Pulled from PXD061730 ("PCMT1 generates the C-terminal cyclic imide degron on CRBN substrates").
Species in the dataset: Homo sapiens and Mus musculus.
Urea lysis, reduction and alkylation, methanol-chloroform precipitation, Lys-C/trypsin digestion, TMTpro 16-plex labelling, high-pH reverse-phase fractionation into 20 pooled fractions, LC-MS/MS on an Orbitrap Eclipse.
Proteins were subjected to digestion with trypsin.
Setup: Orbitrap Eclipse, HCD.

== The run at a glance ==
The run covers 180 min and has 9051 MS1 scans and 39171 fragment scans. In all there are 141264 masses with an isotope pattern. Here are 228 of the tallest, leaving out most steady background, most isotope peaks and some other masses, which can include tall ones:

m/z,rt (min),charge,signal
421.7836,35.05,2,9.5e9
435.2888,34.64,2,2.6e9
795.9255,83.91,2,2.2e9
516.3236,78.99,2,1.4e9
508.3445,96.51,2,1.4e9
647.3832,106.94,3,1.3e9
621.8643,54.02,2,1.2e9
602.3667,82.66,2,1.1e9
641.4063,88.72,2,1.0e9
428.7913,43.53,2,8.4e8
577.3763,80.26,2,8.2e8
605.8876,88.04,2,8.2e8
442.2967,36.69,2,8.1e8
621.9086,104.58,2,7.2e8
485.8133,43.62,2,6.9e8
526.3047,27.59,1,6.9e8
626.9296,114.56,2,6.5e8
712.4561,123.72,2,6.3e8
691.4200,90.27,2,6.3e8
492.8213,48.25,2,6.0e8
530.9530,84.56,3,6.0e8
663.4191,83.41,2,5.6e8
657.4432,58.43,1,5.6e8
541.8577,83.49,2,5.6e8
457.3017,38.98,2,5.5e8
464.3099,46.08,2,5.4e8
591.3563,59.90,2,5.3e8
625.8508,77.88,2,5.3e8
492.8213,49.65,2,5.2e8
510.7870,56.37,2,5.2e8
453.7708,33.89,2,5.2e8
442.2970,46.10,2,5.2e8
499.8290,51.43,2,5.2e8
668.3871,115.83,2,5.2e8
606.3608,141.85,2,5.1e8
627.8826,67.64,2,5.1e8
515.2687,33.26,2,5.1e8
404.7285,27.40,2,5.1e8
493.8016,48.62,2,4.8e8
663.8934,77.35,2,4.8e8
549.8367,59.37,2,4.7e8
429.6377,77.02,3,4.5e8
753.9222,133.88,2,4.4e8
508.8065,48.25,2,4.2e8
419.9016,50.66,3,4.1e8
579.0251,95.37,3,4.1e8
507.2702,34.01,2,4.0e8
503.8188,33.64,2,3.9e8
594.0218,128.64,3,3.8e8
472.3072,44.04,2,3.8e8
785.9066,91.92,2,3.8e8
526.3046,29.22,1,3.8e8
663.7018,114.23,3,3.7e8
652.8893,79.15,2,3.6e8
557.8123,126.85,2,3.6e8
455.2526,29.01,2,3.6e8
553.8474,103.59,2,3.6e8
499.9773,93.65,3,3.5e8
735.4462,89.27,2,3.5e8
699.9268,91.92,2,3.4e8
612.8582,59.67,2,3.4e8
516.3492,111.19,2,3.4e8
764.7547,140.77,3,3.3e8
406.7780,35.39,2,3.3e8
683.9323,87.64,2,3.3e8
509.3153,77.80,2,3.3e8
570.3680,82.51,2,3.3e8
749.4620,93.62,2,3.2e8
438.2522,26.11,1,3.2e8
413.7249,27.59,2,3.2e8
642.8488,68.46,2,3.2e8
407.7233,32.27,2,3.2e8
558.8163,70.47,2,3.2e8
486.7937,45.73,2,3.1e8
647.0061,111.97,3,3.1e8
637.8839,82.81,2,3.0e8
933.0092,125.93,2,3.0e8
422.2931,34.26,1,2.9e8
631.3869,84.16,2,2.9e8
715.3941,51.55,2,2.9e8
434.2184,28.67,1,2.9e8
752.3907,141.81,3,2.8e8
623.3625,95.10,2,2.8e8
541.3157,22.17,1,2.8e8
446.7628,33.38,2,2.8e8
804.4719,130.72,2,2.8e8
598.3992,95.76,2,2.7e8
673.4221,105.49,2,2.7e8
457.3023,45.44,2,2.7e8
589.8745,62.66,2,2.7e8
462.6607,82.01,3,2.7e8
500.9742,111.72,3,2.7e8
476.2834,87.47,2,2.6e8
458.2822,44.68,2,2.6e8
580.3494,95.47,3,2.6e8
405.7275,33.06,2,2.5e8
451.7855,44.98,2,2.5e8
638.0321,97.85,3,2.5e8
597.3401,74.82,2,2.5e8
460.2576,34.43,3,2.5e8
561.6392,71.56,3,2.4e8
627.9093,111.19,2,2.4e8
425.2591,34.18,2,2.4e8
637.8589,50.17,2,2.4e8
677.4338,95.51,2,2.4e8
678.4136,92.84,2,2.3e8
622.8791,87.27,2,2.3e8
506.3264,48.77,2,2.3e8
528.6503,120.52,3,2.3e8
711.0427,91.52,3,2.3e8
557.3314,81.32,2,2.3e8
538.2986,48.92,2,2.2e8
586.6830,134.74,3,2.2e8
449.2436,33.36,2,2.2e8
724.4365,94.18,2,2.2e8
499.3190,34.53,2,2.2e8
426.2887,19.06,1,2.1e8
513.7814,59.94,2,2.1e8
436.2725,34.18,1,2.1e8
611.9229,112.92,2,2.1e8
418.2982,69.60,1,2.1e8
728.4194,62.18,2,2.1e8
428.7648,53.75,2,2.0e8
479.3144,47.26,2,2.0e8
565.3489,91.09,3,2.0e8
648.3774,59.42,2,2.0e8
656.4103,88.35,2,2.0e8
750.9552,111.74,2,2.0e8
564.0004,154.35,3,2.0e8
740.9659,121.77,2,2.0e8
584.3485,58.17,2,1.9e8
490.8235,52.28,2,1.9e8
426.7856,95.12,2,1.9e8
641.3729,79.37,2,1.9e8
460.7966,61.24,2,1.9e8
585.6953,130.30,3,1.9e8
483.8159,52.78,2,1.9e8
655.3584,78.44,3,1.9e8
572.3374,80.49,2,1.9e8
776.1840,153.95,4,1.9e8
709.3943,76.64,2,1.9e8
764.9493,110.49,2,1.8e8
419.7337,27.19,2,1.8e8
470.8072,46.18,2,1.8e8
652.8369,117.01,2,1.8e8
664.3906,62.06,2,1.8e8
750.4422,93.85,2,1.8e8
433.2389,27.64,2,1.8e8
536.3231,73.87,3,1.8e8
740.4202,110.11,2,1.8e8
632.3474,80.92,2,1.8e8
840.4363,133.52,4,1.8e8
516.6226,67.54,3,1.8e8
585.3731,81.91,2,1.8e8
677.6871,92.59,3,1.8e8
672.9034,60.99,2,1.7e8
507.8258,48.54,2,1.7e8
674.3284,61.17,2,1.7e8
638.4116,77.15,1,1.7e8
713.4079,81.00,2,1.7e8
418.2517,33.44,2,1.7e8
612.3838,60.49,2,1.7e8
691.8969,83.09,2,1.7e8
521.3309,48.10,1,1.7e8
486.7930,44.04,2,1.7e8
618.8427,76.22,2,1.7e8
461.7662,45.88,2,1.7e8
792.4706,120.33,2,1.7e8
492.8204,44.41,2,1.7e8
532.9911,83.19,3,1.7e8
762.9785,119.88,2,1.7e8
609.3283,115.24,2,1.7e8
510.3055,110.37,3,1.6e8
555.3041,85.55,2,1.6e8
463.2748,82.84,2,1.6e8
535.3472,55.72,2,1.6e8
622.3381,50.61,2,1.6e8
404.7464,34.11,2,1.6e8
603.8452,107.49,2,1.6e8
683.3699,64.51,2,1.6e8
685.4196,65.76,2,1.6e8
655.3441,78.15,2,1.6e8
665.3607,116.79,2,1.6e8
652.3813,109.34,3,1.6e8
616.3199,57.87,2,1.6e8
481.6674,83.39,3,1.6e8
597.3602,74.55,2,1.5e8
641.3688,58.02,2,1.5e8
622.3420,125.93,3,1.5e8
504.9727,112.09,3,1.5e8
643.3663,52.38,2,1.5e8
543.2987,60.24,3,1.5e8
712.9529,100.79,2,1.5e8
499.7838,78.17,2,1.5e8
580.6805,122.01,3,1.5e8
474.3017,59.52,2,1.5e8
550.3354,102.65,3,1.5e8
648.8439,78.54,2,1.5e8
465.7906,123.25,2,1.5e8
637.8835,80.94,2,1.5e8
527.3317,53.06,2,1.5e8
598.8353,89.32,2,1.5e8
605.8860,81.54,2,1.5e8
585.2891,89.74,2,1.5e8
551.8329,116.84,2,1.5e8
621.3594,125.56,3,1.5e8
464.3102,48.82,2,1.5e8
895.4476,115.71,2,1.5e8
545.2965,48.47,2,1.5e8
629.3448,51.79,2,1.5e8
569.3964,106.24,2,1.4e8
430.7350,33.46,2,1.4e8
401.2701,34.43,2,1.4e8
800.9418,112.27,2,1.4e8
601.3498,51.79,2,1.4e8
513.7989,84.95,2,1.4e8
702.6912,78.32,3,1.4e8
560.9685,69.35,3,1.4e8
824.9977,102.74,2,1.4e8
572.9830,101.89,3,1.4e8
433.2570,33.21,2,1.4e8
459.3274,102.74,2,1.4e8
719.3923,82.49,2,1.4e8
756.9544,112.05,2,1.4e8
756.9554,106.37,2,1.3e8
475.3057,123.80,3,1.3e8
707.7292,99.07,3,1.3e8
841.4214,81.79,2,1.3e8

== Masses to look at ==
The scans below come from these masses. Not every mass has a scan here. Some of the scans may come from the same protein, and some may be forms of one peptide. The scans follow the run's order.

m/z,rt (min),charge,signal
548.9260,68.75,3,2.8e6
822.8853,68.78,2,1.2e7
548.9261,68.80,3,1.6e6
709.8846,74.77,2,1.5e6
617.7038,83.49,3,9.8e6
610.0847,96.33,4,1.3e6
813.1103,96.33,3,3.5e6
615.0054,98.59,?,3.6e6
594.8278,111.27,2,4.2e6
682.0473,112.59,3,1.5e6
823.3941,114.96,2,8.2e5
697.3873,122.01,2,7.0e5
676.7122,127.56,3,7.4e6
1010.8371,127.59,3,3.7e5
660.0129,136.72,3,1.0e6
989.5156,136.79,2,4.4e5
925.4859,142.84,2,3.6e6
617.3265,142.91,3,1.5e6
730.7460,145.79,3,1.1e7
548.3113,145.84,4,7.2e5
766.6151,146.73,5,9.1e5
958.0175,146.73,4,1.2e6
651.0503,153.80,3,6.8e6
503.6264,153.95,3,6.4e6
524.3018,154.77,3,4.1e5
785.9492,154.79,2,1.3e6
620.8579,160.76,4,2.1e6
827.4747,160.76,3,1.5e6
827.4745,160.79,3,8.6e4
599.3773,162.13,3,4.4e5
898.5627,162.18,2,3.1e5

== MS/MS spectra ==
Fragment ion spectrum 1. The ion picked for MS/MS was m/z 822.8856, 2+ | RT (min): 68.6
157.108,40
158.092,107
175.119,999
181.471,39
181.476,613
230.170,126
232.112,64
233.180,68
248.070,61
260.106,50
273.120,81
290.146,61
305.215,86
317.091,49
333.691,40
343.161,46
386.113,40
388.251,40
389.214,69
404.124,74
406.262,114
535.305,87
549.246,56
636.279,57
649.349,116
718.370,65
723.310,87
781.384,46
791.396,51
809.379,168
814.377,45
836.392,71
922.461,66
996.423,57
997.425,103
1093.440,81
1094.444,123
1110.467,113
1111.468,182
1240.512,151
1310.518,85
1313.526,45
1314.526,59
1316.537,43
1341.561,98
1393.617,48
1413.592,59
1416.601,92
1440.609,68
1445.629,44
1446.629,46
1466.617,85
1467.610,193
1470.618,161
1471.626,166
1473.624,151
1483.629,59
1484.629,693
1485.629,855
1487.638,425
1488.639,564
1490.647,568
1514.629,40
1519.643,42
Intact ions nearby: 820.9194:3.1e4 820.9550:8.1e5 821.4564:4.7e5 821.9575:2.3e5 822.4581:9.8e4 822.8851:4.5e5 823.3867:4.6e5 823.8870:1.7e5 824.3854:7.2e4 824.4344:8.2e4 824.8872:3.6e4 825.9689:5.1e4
Peptide: [+304.2071]-TENC[+57.0215]LSSC[+57.0215]VDR
How sure: confident, 99%
Peak annotations:
175.119  y1
290.146  y2
389.214  y3
549.246  y4
636.279  y5
723.310  y6
836.392  y7
996.423  y8
1110.467  y9
406.262  b1
535.305  b2
649.349  b3
809.379  b4
922.461  b5
157.108  y1-H2O
158.092  y1-NH3
273.120  y2-NH3
1093.440  y9-NH3
781.384  a4
814.377  precursor-NH3++
386.113  int. ENC[+57.0215]-H2O
404.124  int. ENC[+57.0215]
305.215  tag ion

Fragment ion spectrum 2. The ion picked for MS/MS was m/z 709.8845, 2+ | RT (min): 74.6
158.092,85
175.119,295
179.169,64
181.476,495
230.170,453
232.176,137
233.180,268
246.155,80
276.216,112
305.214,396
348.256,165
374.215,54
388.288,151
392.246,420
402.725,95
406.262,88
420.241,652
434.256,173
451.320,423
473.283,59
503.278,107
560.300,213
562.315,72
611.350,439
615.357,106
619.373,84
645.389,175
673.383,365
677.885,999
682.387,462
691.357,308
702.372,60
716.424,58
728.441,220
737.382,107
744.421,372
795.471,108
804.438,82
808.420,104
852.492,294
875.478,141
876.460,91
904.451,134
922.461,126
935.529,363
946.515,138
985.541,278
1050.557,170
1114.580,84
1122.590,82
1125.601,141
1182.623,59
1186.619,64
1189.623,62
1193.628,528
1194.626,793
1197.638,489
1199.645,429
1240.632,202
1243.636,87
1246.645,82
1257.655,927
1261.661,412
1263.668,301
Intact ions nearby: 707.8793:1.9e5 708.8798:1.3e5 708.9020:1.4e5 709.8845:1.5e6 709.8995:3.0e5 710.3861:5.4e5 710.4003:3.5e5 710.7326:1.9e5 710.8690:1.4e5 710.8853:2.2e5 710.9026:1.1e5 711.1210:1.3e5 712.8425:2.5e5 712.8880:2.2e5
Peptide: [+304.2071]-DM[+15.9949]GLAC[+57.0215]K[+304.2071]
How sure: confident, 99%
Peak annotations:
451.320  y1
611.350  y2
682.387  y3
795.471  y4
852.492  y5
420.241  b1
737.382  b4
808.420  b5
935.529  y6-CH4SO
503.278  b2-CH4SO
560.300  b3-CH4SO
673.383  b4-CH4SO
744.421  b5-CH4SO
904.451  b6-CH4SO
392.246  a1
677.885  precursor-CH4SO++
305.214  tag ion
Probable second peptide in the scan: [+304.2071]-EQEIAAVQAR, charge 2, m/z 709.90; its peaks: y1 175.119, y2 246.155, y3 374.215, y4 473.283, b2 562.315, y6 615.357, b3 691.357, y7 728.441, b4 804.438, b5 875.478, b6 946.515, y9 985.541

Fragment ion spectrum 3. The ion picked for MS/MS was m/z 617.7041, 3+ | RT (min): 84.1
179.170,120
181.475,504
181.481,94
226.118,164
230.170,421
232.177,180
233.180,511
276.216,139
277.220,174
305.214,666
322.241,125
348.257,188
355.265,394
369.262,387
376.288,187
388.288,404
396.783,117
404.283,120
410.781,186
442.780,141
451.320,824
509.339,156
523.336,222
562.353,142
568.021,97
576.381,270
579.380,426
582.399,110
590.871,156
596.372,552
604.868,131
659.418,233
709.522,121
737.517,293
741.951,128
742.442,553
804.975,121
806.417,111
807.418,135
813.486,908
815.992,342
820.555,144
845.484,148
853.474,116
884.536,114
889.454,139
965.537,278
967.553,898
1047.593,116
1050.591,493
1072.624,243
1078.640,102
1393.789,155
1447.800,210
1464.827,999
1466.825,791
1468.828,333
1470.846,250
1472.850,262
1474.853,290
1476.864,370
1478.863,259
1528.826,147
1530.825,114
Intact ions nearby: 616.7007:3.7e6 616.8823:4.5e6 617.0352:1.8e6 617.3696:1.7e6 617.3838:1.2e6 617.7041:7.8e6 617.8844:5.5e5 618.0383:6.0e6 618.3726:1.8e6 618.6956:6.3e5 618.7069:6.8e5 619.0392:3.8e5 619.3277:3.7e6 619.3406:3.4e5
Peptide: [+304.2071]-K[+304.2071]M[+15.9949]PQYQK[+304.2071]
How sure: confident, 99%
Peak annotations:
451.320  y1
579.380  y2
742.442  y3
967.553  y5
737.517  b1
369.262  b1++
442.780  b2++
562.353  y2-NH3
853.474  y4-NH3
1050.591  y6-CH4SO
820.555  b2-CH4SO
709.522  a1
596.372  precursor-CH4SO+++
305.214  tag ion

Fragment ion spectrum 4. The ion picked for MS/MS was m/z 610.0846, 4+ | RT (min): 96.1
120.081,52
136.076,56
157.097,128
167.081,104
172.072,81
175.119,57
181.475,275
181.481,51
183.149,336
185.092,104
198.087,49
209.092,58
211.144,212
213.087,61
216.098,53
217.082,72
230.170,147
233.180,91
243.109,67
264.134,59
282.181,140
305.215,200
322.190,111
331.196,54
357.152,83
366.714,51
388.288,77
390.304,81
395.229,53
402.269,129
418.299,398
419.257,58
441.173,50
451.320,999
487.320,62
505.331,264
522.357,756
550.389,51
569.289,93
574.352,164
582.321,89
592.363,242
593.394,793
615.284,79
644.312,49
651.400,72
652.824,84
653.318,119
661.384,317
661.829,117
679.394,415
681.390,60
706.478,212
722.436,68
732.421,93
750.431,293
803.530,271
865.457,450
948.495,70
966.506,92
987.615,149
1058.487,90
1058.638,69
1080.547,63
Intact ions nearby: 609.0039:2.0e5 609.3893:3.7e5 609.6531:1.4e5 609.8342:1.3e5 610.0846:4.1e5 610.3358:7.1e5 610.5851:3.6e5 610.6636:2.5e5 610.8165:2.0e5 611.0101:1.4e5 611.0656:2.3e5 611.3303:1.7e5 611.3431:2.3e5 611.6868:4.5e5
Peptide: [+304.2071]-LSSSADTNGNAQPSPLAAK[+304.2071]
How sure: confident, 99%
Peak annotations:
451.320  y1
522.357  y2
593.394  y3
706.478  y4
803.530  y5
402.269  y5++
987.615  y7
418.299  b1
505.331  b2
592.363  b3
679.394  b4
750.431  b5
865.457  b6
966.506  b7
1080.547  b8
487.320  b2-H2O
574.352  b3-H2O
661.384  b4-H2O
732.421  b5-H2O
948.495  b7-H2O
390.304  a1
651.400  a4
722.436  a5
157.097  int. PS-CO
167.081  int. PS-H2O
172.072  int. NG
183.149  int. PL-CO
185.092  int. PS
198.087  int. TN-H2O
211.144  int. PL
216.098  int. TN
217.082  int. DT
243.109  int. GNA
282.181  int. PLA
357.152  int. NGNA
395.229  int. PSPL
305.215  tag ion

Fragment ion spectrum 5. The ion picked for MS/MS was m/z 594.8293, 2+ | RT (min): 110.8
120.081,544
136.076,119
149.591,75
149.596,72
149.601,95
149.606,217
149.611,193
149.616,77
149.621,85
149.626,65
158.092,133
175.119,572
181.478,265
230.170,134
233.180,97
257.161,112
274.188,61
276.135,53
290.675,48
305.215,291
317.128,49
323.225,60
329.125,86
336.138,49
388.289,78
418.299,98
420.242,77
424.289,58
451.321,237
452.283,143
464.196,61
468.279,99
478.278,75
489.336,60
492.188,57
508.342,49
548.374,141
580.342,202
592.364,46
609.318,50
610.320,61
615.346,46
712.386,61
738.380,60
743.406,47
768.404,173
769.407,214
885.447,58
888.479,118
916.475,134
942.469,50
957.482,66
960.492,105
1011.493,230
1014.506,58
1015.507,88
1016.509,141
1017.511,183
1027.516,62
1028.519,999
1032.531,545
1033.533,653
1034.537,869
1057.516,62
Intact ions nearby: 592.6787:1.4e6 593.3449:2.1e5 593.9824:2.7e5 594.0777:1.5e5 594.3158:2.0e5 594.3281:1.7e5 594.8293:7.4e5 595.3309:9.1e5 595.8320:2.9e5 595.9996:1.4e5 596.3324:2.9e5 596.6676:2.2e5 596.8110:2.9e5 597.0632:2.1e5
Peptide: [+304.2071]-FQMGFVR
How sure: confident, 99%
Peak annotations:
175.119  y1
274.188  y2
478.278  y4
609.318  y5
452.283  b1
580.342  b2
768.404  b4
158.092  y1-NH3
257.161  y2-NH3
424.289  a1
317.128  int. QMG
336.138  int. MGF
464.196  int. QMGF
120.081  immonium F
305.215  tag ion

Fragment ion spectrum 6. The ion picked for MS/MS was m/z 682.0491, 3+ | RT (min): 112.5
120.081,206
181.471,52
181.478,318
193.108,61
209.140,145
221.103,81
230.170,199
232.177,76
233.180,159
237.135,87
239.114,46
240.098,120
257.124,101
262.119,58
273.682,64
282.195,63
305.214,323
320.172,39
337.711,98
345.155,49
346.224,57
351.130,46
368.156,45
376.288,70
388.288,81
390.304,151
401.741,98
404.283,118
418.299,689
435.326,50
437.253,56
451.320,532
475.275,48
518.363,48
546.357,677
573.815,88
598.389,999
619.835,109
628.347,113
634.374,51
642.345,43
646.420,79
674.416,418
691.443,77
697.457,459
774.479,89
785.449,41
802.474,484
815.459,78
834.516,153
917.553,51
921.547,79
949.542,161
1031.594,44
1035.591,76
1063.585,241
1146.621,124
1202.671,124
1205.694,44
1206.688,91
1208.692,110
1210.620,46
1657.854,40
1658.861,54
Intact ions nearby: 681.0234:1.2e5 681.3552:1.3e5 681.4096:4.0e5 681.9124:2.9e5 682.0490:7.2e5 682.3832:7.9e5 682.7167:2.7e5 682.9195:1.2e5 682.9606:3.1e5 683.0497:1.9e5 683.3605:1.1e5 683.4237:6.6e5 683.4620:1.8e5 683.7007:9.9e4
Peptide: [+304.2071]-LQQQFNM[+15.9949]HVFK[+304.2071]
How sure: confident, 99%
Peak annotations:
451.320  y1
598.389  y2
697.457  y3
834.516  y4
418.299  b1
546.357  b2
674.416  b3
802.474  b4
949.542  b5
1063.585  b6
1210.620  b7
917.553  y5-CH4SO
1031.594  y6-CH4SO
785.449  b4-NH3
1146.621  b7-CH4SO
390.304  a1
518.363  a2
646.420  a3
774.479  a4
921.547  a5
1035.591  a6
209.140  int. HV-CO
237.135  int. HV
257.124  int. QQ
262.119  int. FN
120.081  immonium F
305.214  tag ion

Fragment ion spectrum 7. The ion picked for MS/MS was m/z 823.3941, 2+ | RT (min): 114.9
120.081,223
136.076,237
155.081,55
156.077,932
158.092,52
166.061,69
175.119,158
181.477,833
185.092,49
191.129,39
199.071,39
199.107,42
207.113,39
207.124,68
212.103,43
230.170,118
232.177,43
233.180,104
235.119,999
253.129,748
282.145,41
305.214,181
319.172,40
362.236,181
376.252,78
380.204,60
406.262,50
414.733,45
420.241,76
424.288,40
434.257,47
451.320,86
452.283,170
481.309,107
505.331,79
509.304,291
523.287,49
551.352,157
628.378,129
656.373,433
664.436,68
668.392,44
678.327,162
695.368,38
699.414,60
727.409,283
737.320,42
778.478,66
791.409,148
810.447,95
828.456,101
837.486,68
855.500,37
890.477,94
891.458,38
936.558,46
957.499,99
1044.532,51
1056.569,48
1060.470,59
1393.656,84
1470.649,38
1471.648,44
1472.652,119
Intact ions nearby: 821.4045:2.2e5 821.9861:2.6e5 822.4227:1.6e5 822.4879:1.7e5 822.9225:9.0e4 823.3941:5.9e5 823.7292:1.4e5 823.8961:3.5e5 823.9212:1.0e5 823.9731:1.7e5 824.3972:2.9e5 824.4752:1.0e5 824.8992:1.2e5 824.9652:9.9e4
Peptide: [+304.2071]-GFFATESSFDPH
How sure: confident, 99%
Peak annotations:
156.077  y1
253.129  y2
362.236  b1
509.304  b2
656.373  b3
727.409  b4
828.456  b5
957.499  b6
1044.532  b7
1393.656  b10
235.119  y2-H2O
810.447  b5-H2O
481.309  a2
628.378  a3
699.414  a4
120.081  immonium F
305.214  tag ion

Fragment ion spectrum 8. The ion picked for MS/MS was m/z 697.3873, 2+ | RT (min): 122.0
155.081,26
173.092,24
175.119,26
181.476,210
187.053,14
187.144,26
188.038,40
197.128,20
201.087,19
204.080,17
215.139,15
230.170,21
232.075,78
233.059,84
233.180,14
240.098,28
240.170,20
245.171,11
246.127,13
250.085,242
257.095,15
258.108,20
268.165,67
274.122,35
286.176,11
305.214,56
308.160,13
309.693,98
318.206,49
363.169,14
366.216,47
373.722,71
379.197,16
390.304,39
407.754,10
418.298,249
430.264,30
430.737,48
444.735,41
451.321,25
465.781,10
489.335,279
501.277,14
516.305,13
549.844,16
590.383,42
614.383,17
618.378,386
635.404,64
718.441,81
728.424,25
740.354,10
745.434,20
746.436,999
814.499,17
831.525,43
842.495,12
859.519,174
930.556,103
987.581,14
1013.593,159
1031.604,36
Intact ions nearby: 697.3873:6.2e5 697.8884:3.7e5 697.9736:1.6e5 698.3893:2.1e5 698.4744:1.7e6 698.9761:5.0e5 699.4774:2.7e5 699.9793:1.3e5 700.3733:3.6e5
Peptide: [+304.2071]-LAEQIATLC[+57.0215]A
How sure: confident, 99%
Peak annotations:
250.085  y2
363.169  y3
418.298  b1
489.335  b2
618.378  b3
746.436  b4
859.519  b5
930.556  b6
1031.604  b7
232.075  y2-H2O
728.424  b4-H2O
842.495  b5-NH3
1013.593  b7-H2O
390.304  a1
590.383  a3
718.441  a4
831.525  a5
155.081  int. AT-H2O
173.092  int. AT
187.144  int. TL-CO
197.128  int. TL-H2O
201.087  int. AE
215.139  int. TL
240.098  int. EQ-H2O
246.127  int. LC[+57.0215]-CO
258.108  int. EQ
268.165  int. IAT-H2O
274.122  int. LC[+57.0215]
286.176  int. IAT
305.214  tag ion

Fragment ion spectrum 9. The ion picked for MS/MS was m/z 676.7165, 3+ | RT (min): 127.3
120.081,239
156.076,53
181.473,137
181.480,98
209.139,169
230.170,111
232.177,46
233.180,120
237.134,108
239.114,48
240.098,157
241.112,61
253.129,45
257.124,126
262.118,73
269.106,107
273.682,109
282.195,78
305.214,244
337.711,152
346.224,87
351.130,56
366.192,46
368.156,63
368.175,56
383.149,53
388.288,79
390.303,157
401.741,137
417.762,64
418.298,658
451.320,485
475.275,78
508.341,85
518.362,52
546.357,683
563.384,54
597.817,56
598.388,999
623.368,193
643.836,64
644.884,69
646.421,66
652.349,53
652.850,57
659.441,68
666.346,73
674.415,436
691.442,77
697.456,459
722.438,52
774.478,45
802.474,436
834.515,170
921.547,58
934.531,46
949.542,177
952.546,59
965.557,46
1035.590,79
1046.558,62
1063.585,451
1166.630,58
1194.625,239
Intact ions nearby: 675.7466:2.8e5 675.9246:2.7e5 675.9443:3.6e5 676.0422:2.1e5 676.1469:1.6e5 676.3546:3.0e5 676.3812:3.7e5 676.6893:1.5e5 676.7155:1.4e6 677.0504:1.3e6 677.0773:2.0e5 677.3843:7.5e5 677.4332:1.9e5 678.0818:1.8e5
Against scan 6, the neutral mass is about 16.00 Da lighter. The peaks in common include scan 6's b3, b4, b5, b6, y1, y2, y3 and y4. Shifted by that mass: that scan's b7 to 1194.625.
Peptide: [+304.2071]-LQQQFNMHVFK[+304.2071]
How sure: confident, 99%
Peak annotations:
451.320  y1
598.388  y2
697.456  y3
834.515  y4
417.762  y4++
965.557  y5
418.298  b1
546.357  b2
674.415  b3
802.474  b4
949.542  b5
1063.585  b6
1194.625  b7
666.346  b8++
1046.558  b6-NH3
390.303  a1
518.362  a2
646.421  a3
774.478  a4
921.547  a5
1035.590  a6
1166.630  a7
209.139  int. HV-CO
237.134  int. HV
241.112  int. MH-CO
257.124  int. QQ
262.118  int. FN
269.106  int. MH
368.175  int. MHV
383.149  int. NMH
120.081  immonium F
305.214  tag ion

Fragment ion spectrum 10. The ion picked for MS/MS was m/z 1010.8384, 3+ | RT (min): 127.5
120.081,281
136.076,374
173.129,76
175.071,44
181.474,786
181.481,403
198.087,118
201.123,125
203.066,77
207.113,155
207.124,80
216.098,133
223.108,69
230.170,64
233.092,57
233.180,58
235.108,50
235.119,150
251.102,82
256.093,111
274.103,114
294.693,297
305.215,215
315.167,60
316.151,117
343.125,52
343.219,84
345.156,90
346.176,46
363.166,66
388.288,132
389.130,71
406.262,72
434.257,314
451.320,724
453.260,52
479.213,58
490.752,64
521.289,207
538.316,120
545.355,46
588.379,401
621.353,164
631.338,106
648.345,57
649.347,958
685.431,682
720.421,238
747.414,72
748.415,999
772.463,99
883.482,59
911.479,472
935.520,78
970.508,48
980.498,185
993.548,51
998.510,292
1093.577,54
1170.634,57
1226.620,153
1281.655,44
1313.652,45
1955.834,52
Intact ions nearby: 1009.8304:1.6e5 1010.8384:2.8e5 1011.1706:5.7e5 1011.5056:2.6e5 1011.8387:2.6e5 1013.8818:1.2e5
Peptide: [+304.2071]-ESQVYSLDSADSFQSFYSPHK[+304.2071]
How sure: confident, 99%
Peak annotations:
451.320  y1
588.379  y2
294.693  y2++
685.431  y3
343.219  y3++
772.463  y4
935.520  y5
434.257  b1
521.289  b2
649.347  b3
748.415  b4
911.479  b5
998.510  b6
1226.620  b8
1313.652  b9
631.338  b3-H2O
980.498  b6-H2O
1093.577  b7-H2O
406.262  a1
621.353  a3
720.421  a4
883.482  a5
173.129  int. SL-CO
175.071  int. DS-CO
198.087  int. SQ-H2O
201.123  int. SL
203.066  int. DS
207.113  int. SF-CO
207.124  int. PH-CO
216.098  int. SQ
223.108  int. YS-CO
233.092  int. YS-H2O
235.108  int. SF
235.119  int. PH
251.102  int. YS
256.093  int. DSA-H2O
274.103  int. DSA
315.167  int. SQV
316.151  int. SLD
345.156  int. SFQ-H2O
363.166  int. SFQ
389.130  int. DSAD
479.213  int. YSLD
120.081  immonium F
136.076  immonium Y
305.215  tag ion

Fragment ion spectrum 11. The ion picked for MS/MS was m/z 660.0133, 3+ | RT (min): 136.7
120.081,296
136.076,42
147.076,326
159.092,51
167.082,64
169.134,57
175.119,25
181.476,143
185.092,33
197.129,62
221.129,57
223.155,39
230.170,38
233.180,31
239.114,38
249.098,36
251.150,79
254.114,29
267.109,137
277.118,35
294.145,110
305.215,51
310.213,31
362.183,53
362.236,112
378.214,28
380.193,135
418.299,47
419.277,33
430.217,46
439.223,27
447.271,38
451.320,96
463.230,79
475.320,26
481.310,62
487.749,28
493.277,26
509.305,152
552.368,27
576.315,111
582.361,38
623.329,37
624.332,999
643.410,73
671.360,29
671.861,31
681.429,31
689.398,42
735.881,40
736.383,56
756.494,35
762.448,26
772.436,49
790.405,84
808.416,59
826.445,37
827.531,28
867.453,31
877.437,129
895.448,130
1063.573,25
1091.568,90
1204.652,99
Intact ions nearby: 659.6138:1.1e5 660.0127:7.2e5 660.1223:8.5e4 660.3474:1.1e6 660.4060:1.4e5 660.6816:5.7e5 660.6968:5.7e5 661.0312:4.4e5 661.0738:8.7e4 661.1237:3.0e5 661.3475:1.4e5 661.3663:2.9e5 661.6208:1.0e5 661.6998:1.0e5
Peptide: [+304.2071]-GFDPSSPVLHELTFQ
How sure: confident, 99%
Peak annotations:
147.076  y1
294.145  y2
362.236  b1
509.305  b2
624.332  b3
808.416  b5
895.448  b6
1091.568  b8
1204.652  b9
671.360  b10++
735.881  b11++
277.118  y2-NH3
790.405  b5-H2O
877.437  b6-H2O
481.310  a2
867.453  a6
1063.573  a8
167.082  int. PS-H2O
169.134  int. PV-CO
185.092  int. PS
197.129  int. PV
223.155  int. LH-CO
239.114  int. HE-CO
249.098  int. HE-H2O
251.150  int. LH
267.109  int. HE
310.213  int. PVL
362.183  int. LHE-H2O
380.193  int. LHE
447.271  int. PVLH
493.277  int. LHEL
576.315  int. PVLHE
689.398  int. PVLHEL
120.081  immonium F
305.215  tag ion
671.861  b10++ iso1
736.383  b11++ iso1

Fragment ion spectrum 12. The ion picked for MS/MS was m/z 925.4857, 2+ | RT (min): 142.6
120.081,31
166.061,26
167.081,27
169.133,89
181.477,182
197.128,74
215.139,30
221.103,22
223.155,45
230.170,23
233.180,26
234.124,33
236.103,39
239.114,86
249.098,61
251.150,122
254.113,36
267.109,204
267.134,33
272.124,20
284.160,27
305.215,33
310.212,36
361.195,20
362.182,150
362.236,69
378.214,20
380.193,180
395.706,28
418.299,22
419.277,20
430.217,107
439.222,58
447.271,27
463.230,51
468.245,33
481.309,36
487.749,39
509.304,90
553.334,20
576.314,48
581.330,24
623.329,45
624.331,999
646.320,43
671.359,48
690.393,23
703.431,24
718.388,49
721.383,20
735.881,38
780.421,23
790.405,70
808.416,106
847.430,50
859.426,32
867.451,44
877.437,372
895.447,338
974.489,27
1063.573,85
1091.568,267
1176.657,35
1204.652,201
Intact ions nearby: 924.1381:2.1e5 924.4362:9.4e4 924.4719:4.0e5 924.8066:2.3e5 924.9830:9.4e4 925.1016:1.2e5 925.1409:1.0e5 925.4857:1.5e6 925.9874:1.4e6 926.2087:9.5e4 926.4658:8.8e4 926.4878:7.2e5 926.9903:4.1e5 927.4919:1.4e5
Against scan 11, this peptide measures about 128.06 Da lighter. Recurring here: scan 11's b2, b3, b5, b6, b8, b9, b10++ and b11++.
Peptide: [+304.2071]-GFDPSSPVLHELTF
How sure: confident, 99%
Peak annotations:
267.134  y2
646.320  y5
362.236  b1
509.304  b2
624.331  b3
721.383  b4
808.416  b5
895.447  b6
1091.568  b8
1204.652  b9
671.359  b10++
735.881  b11++
790.405  b5-H2O
877.437  b6-H2O
974.489  b7-H2O
481.309  a2
780.421  a5
867.451  a6
1063.573  a8
1176.657  a9
169.133  int. PV-CO
197.128  int. PV
215.139  int. LT
223.155  int. LH-CO
239.114  int. HE-CO
249.098  int. HE-H2O
251.150  int. LH
254.113  int. PSS-H2O
267.109  int. HE
272.124  int. PSS
284.160  int. SPV
310.212  int. PVL
362.182  int. LHE-H2O
380.193  int. LHE
447.271  int. PVLH
468.245  int. PSSPV
576.314  int. PVLHE
581.330  int. PSSPVL
120.081  immonium F
305.215  tag ion

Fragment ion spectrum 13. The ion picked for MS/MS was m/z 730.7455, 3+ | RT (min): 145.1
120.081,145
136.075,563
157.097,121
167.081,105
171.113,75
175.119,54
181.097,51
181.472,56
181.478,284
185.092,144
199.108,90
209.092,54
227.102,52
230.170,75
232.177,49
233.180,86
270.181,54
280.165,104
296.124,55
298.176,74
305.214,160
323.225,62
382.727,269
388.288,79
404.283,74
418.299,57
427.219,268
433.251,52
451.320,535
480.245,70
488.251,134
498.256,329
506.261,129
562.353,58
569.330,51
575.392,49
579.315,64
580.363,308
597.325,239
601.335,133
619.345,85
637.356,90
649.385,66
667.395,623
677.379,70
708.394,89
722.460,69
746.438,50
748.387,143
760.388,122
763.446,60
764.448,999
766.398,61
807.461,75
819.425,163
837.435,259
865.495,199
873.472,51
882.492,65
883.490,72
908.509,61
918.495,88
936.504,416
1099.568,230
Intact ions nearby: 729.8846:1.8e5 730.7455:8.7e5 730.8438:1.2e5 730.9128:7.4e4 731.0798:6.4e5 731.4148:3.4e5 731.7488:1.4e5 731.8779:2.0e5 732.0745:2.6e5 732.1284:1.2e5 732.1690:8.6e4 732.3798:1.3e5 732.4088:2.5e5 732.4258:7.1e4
Peptide: EPLPSLEAVYLITPSEK[+304.2071]
How sure: confident, 99%
Peak annotations:
451.320  y1
580.363  y2
667.395  y3
764.448  y4
382.727  y4++
865.495  y5
433.251  y5++
227.102  b2
637.356  b6
766.398  b7
837.435  b8
936.504  b9
1099.568  b10
562.353  y2-H2O
649.385  y3-H2O
746.438  y4-H2O
209.092  b2-H2O
506.261  b5-H2O
619.345  b6-H2O
748.387  b7-H2O
819.425  b8-H2O
918.495  b9-H2O
199.108  a2
908.509  a9
157.097  int. PS-CO
167.081  int. PS-H2O
171.113  int. AV
185.092  int. PS
280.165  int. LPS-H2O
298.176  int. LPS
427.219  int. PSLE
498.256  int. PSLEA
597.325  int. PSLEAV
136.075  immonium Y
305.214  tag ion

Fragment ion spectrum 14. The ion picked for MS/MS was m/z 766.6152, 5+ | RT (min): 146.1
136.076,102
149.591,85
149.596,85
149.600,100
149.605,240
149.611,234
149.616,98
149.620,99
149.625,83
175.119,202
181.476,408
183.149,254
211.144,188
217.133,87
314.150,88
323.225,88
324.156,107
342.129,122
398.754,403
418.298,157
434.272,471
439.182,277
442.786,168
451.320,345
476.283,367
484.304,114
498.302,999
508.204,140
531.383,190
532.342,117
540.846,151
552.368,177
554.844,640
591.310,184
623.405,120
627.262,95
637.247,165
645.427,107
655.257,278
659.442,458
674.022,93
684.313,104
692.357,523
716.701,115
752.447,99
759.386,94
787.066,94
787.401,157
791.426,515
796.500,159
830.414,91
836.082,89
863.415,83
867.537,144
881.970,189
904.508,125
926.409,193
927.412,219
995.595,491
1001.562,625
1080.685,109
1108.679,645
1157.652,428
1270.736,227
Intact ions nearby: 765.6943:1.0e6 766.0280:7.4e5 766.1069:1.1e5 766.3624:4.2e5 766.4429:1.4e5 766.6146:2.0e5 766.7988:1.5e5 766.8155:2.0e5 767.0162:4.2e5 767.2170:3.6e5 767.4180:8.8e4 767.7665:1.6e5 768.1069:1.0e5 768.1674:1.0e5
Peptide: [+304.2071]-LIQHAQIPPEDSEIITNM[+15.9949]AHLGVPIVTDSTLR
How sure: confident, 99%
Peak annotations:
175.119  y1
476.283  y4
591.310  y5
692.357  y6
791.426  y7
904.508  y8
1001.562  y9
1157.652  y11
1270.736  y12
418.298  b1
531.383  b2
659.442  b3
796.500  b4
398.754  b4++
867.537  b5
434.272  b5++
995.595  b6
498.302  b6++
1108.679  b7
554.844  b7++
881.970  b13++
1080.685  a7
183.149  int. IP-CO
211.144  int. IP
324.156  int. PPE
342.129  int. PED
439.182  int. PPED
655.257  int. PPEDSE

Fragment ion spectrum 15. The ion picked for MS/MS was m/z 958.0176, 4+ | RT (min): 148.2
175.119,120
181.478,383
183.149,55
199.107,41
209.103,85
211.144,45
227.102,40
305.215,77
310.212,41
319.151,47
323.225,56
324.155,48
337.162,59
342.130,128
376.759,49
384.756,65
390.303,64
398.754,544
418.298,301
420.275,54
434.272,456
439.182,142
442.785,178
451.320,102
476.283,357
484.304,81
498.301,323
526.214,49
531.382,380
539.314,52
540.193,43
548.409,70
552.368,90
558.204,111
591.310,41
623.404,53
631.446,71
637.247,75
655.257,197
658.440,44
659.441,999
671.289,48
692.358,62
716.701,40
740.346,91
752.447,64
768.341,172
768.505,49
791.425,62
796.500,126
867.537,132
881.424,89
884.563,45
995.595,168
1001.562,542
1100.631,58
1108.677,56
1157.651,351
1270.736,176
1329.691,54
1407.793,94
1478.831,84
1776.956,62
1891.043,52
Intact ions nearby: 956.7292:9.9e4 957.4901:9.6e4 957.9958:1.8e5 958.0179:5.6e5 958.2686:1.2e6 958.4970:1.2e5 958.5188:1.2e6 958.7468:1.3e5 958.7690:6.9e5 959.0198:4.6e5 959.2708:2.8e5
Same neutral mass as scan 14, in a different charge state, but 2 min later. Shared peaks include scan 14's y1, y4, y5, y6, y7, y9, y11 and y12.
Peptide: [+304.2071]-LIQHAQIPPEDSEIITNM[+15.9949]AHLGVPIVTDSTLR
How sure: confident, 99%
Peak annotations:
175.119  y1
476.283  y4
591.310  y5
692.358  y6
791.425  y7
1001.562  y9
1100.631  y10
1157.651  y11
1270.736  y12
1407.793  y13
1478.831  y14
418.298  b1
531.382  b2
659.441  b3
796.500  b4
398.754  b4++
867.537  b5
434.272  b5++
995.595  b6
498.301  b6++
1108.677  b7
1776.956  y17-CH4SO
390.303  a1
631.446  a3
768.505  a4
183.149  int. IP-CO
199.107  int. PE-CO
209.103  int. HA
211.144  int. IP
227.102  int. PE
310.212  int. VPI
324.155  int. PPE
337.162  int. QHA
342.130  int. PED
439.182  int. PPED
526.214  int. PPEDS
558.204  int. PEDSE
655.257  int. PPEDSE
671.289  int. PEDSEI
305.215  tag ion

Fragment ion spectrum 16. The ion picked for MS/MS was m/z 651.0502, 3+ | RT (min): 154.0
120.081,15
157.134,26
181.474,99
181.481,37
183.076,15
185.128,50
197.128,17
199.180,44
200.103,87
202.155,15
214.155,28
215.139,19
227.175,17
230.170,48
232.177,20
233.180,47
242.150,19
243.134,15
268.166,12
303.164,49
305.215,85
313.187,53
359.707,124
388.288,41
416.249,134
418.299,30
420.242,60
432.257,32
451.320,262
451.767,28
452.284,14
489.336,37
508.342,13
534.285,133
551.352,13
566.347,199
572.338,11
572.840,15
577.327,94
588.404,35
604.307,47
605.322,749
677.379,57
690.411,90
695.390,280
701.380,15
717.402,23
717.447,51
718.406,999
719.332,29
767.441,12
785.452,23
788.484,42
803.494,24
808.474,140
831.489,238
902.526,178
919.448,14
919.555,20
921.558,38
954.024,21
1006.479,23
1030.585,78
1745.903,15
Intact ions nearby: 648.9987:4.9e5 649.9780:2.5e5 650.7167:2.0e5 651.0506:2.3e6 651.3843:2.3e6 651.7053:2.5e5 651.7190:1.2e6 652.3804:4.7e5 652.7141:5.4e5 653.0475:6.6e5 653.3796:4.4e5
Peptide: [+304.2071]-DNALLAQLIQ[+0.9840]DK[+304.2071]
How sure: confident, 99%
Peak annotations:
451.320  y1
566.347  y2
695.390  y3
808.474  y4
921.558  y5
420.242  b1
534.285  b2
605.322  b3
718.406  b4
831.489  b5
902.526  b6
1030.585  b7
677.379  y3-H2O
701.380  b4-NH3
577.327  a3
690.411  a4
803.494  a5
157.134  int. AL-CO
185.128  int. AL
199.180  int. LL-CO
200.103  int. AQ
214.155  int. QL-CO
215.139  int. IQ[+0.9840]-CO
227.175  int. LL
242.150  int. QL
243.134  int. IQ[+0.9840]
313.187  int. LAQ
305.215  tag ion

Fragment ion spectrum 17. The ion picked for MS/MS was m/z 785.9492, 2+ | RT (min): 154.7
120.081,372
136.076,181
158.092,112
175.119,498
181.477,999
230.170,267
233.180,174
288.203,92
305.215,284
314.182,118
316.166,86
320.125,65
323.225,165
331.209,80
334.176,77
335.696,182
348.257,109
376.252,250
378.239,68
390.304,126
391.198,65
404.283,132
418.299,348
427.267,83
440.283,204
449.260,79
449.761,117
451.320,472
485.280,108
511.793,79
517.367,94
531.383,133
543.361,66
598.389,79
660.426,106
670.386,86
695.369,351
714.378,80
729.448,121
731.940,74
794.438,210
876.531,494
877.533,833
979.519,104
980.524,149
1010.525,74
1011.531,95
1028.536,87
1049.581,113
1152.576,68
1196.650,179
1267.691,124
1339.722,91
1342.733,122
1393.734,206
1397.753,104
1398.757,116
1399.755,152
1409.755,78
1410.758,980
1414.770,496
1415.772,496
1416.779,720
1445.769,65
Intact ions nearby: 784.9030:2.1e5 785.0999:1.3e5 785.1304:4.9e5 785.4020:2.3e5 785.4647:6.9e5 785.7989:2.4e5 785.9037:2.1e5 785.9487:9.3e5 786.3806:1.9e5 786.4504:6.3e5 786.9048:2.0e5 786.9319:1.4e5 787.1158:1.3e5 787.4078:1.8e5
Peptide: [+304.2071]-AFGDVFSVIGVR
How sure: confident, 99%
Peak annotations:
175.119  y1
331.209  y3
543.361  y5
876.531  y8
376.252  b1
695.369  b4
794.438  b5
1028.536  b7
158.092  y1-NH3
314.182  y3-NH3
427.267  y4-NH3
1010.525  b7-H2O
348.257  a1
316.166  int. VFS-H2O
320.125  int. FGD
334.176  int. VFS
120.081  immonium F
305.215  tag ion

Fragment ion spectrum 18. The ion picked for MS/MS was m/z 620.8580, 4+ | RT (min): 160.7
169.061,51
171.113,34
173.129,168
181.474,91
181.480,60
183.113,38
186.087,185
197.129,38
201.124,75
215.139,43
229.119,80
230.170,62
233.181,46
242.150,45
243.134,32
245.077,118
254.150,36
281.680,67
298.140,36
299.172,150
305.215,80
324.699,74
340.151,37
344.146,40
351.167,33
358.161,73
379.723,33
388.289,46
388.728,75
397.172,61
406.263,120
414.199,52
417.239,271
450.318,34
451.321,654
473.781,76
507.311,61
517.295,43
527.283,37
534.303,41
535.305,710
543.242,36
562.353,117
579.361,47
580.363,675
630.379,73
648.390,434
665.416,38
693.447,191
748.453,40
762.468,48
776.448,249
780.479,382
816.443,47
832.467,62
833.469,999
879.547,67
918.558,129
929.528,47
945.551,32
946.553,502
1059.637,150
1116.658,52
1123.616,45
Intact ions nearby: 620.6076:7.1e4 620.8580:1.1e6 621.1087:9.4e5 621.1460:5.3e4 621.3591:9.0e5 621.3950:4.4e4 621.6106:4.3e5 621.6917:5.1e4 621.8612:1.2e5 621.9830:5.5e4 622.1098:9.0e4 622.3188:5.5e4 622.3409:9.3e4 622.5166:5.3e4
Peptide: [+304.2071]-TELQGLIGQLDEVSLEK[+304.2071]
How sure: confident, 99%
Peak annotations:
451.321  y1
580.363  y2
693.447  y3
780.479  y4
879.547  y5
1123.616  y7
406.263  b1
535.305  b2
648.390  b3
776.448  b4
833.469  b5
946.553  b6
1059.637  b7
1116.658  b8
562.353  y2-H2O
281.680  y2-H2O++
762.468  y4-H2O
517.295  b2-H2O
630.379  b3-H2O
816.443  b5-NH3
929.528  b6-NH3
507.311  a2
748.453  a4
918.558  a6
171.113  int. GL
173.129  int. SL-CO
183.113  int. SL-H2O
186.087  int. QG
201.124  int. SL
215.139  int. EL-CO
229.119  int. LD
242.150  int. LQ
243.134  int. EL
245.077  int. DE
299.172  int. LQG
340.151  int. LDE-H2O
344.146  int. DEV
358.161  int. LDE
414.199  int. GQLD
305.215  tag ion

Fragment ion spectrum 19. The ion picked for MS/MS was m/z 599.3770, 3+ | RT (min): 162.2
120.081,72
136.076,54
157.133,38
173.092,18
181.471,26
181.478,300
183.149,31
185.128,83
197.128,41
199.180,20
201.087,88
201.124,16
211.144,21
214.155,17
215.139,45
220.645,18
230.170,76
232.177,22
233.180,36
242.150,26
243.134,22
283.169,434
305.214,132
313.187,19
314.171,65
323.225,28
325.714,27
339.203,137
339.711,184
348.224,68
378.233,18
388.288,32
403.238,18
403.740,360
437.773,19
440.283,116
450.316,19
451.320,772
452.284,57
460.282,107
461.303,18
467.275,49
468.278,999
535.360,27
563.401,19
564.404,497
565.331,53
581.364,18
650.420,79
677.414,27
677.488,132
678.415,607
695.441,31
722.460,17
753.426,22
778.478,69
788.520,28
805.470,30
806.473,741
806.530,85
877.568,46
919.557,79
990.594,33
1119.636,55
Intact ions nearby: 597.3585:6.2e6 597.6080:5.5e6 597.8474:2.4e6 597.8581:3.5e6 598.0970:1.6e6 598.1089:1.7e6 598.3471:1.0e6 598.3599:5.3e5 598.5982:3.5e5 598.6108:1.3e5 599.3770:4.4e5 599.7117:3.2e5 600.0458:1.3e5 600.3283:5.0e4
Peptide: [+304.2071]-YPLQLAELLK[+304.2071]
How sure: confident, 99%
Peak annotations:
451.320  y1
564.404  y2
677.488  y3
806.530  y4
877.568  y5
468.278  b1
565.331  b2
678.415  b3
806.473  b4
919.557  b5
990.594  b6
1119.636  b7
788.520  y4-H2O
440.283  a1
650.420  a3
778.478  a4
157.133  int. LA-CO
173.092  int. AE-CO
183.149  int. PL-CO
185.128  int. LA
201.087  int. AE
211.144  int. PL
214.155  int. LQ-CO
215.139  int. EL-CO
242.150  int. LQ
243.134  int. EL
313.187  int. QLA
314.171  int. LAE
339.203  int. PLQ
452.284  int. PLQL
136.076  immonium Y
305.214  tag ion

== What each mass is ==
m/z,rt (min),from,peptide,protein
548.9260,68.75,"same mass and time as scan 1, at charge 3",[+304.2071]-TENC[+57.0215]LSSC[+57.0215]VDR,Timm8b
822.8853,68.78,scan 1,[+304.2071]-TENC[+57.0215]LSSC[+57.0215]VDR,Timm8b
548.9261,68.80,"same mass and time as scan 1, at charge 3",[+304.2071]-TENC[+57.0215]LSSC[+57.0215]VDR,Timm8b
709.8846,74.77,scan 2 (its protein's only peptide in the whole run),[+304.2071]-DM[+15.9949]GLAC[+57.0215]K[+304.2071],Coa7 (rests on one peptide)
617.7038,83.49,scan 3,[+304.2071]-K[+304.2071]M[+15.9949]PQYQK[+304.2071],Stxbp1 (or a close relative)
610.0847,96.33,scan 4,[+304.2071]-LSSSADTNGNAQPSPLAAK[+304.2071],Sorbs1
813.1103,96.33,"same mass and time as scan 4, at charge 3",[+304.2071]-LSSSADTNGNAQPSPLAAK[+304.2071],Sorbs1
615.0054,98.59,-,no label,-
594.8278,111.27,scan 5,[+304.2071]-FQMGFVR,Arhgef9
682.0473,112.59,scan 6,[+304.2071]-LQQQFNM[+15.9949]HVFK[+304.2071],Myo5a (or a close relative)
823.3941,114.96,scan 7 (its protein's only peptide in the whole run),[+304.2071]-GFFATESSFDPH,Shank1 (rests on one peptide)
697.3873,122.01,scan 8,[+304.2071]-LAEQIATLC[+57.0215]A,Stxbp1
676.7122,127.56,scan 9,[+304.2071]-LQQQFNMHVFK[+304.2071],Myo5a (or a close relative)
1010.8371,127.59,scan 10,[+304.2071]-ESQVYSLDSADSFQSFYSPHK[+304.2071],Stxbp1
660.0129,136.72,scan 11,[+304.2071]-GFDPSSPVLHELTFQ,Stxbp1
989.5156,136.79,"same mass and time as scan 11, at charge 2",[+304.2071]-GFDPSSPVLHELTFQ,Stxbp1
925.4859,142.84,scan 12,[+304.2071]-GFDPSSPVLHELTF,Stxbp1
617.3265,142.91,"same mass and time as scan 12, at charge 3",[+304.2071]-GFDPSSPVLHELTF,Stxbp1
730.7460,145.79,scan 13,EPLPSLEAVYLITPSEK[+304.2071],Stxbp1
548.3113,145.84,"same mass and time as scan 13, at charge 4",EPLPSLEAVYLITPSEK[+304.2071],Stxbp1
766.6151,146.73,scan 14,[+304.2071]-LIQHAQIPPEDSEIITNM[+15.9949]AHLGVPIVTDSTLR,Stxbp1
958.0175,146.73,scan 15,[+304.2071]-LIQHAQIPPEDSEIITNM[+15.9949]AHLGVPIVTDSTLR,Stxbp1
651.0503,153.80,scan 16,[+304.2071]-DNALLAQLIQ[+0.9840]DK[+304.2071],Stxbp1
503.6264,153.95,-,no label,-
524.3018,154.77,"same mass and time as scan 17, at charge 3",[+304.2071]-AFGDVFSVIGVR,Galectin (E9QAC6)
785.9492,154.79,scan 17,[+304.2071]-AFGDVFSVIGVR,Galectin (E9QAC6)
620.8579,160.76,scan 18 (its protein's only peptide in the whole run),[+304.2071]-TELQGLIGQLDEVSLEK[+304.2071],Bag5 (rests on one peptide)
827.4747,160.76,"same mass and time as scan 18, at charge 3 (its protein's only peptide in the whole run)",[+304.2071]-TELQGLIGQLDEVSLEK[+304.2071],Bag5 (rests on one peptide)
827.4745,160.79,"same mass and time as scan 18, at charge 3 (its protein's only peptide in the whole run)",[+304.2071]-TELQGLIGQLDEVSLEK[+304.2071],Bag5 (rests on one peptide)
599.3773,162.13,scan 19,[+304.2071]-YPLQLAELLK[+304.2071],Arhgef9 (or a close relative)
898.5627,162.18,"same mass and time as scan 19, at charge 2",[+304.2071]-YPLQLAELLK[+304.2071],Arhgef9 (or a close relative)

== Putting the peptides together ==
- Scans 3, 8, 10, 11, 12, 13, 14, 15 and 16: 8 peptides of Syntaxin-binding protein 1 (Stxbp1, O08599). These scans cover residues 66-82, 141-161, 172-181, 197-208, 236-250, 333-339 and 426-457 of its 594 residues. 1 of the peptides could also come from a close relative.
- Scans 5 and 19: 2 peptides of Rho guanine nucleotide exchange factor 9 (Arhgef9, Q3UTH8). These scans cover residues 158-164 and 249-258 of its 516 residues. 1 of the peptides could also come from a close relative.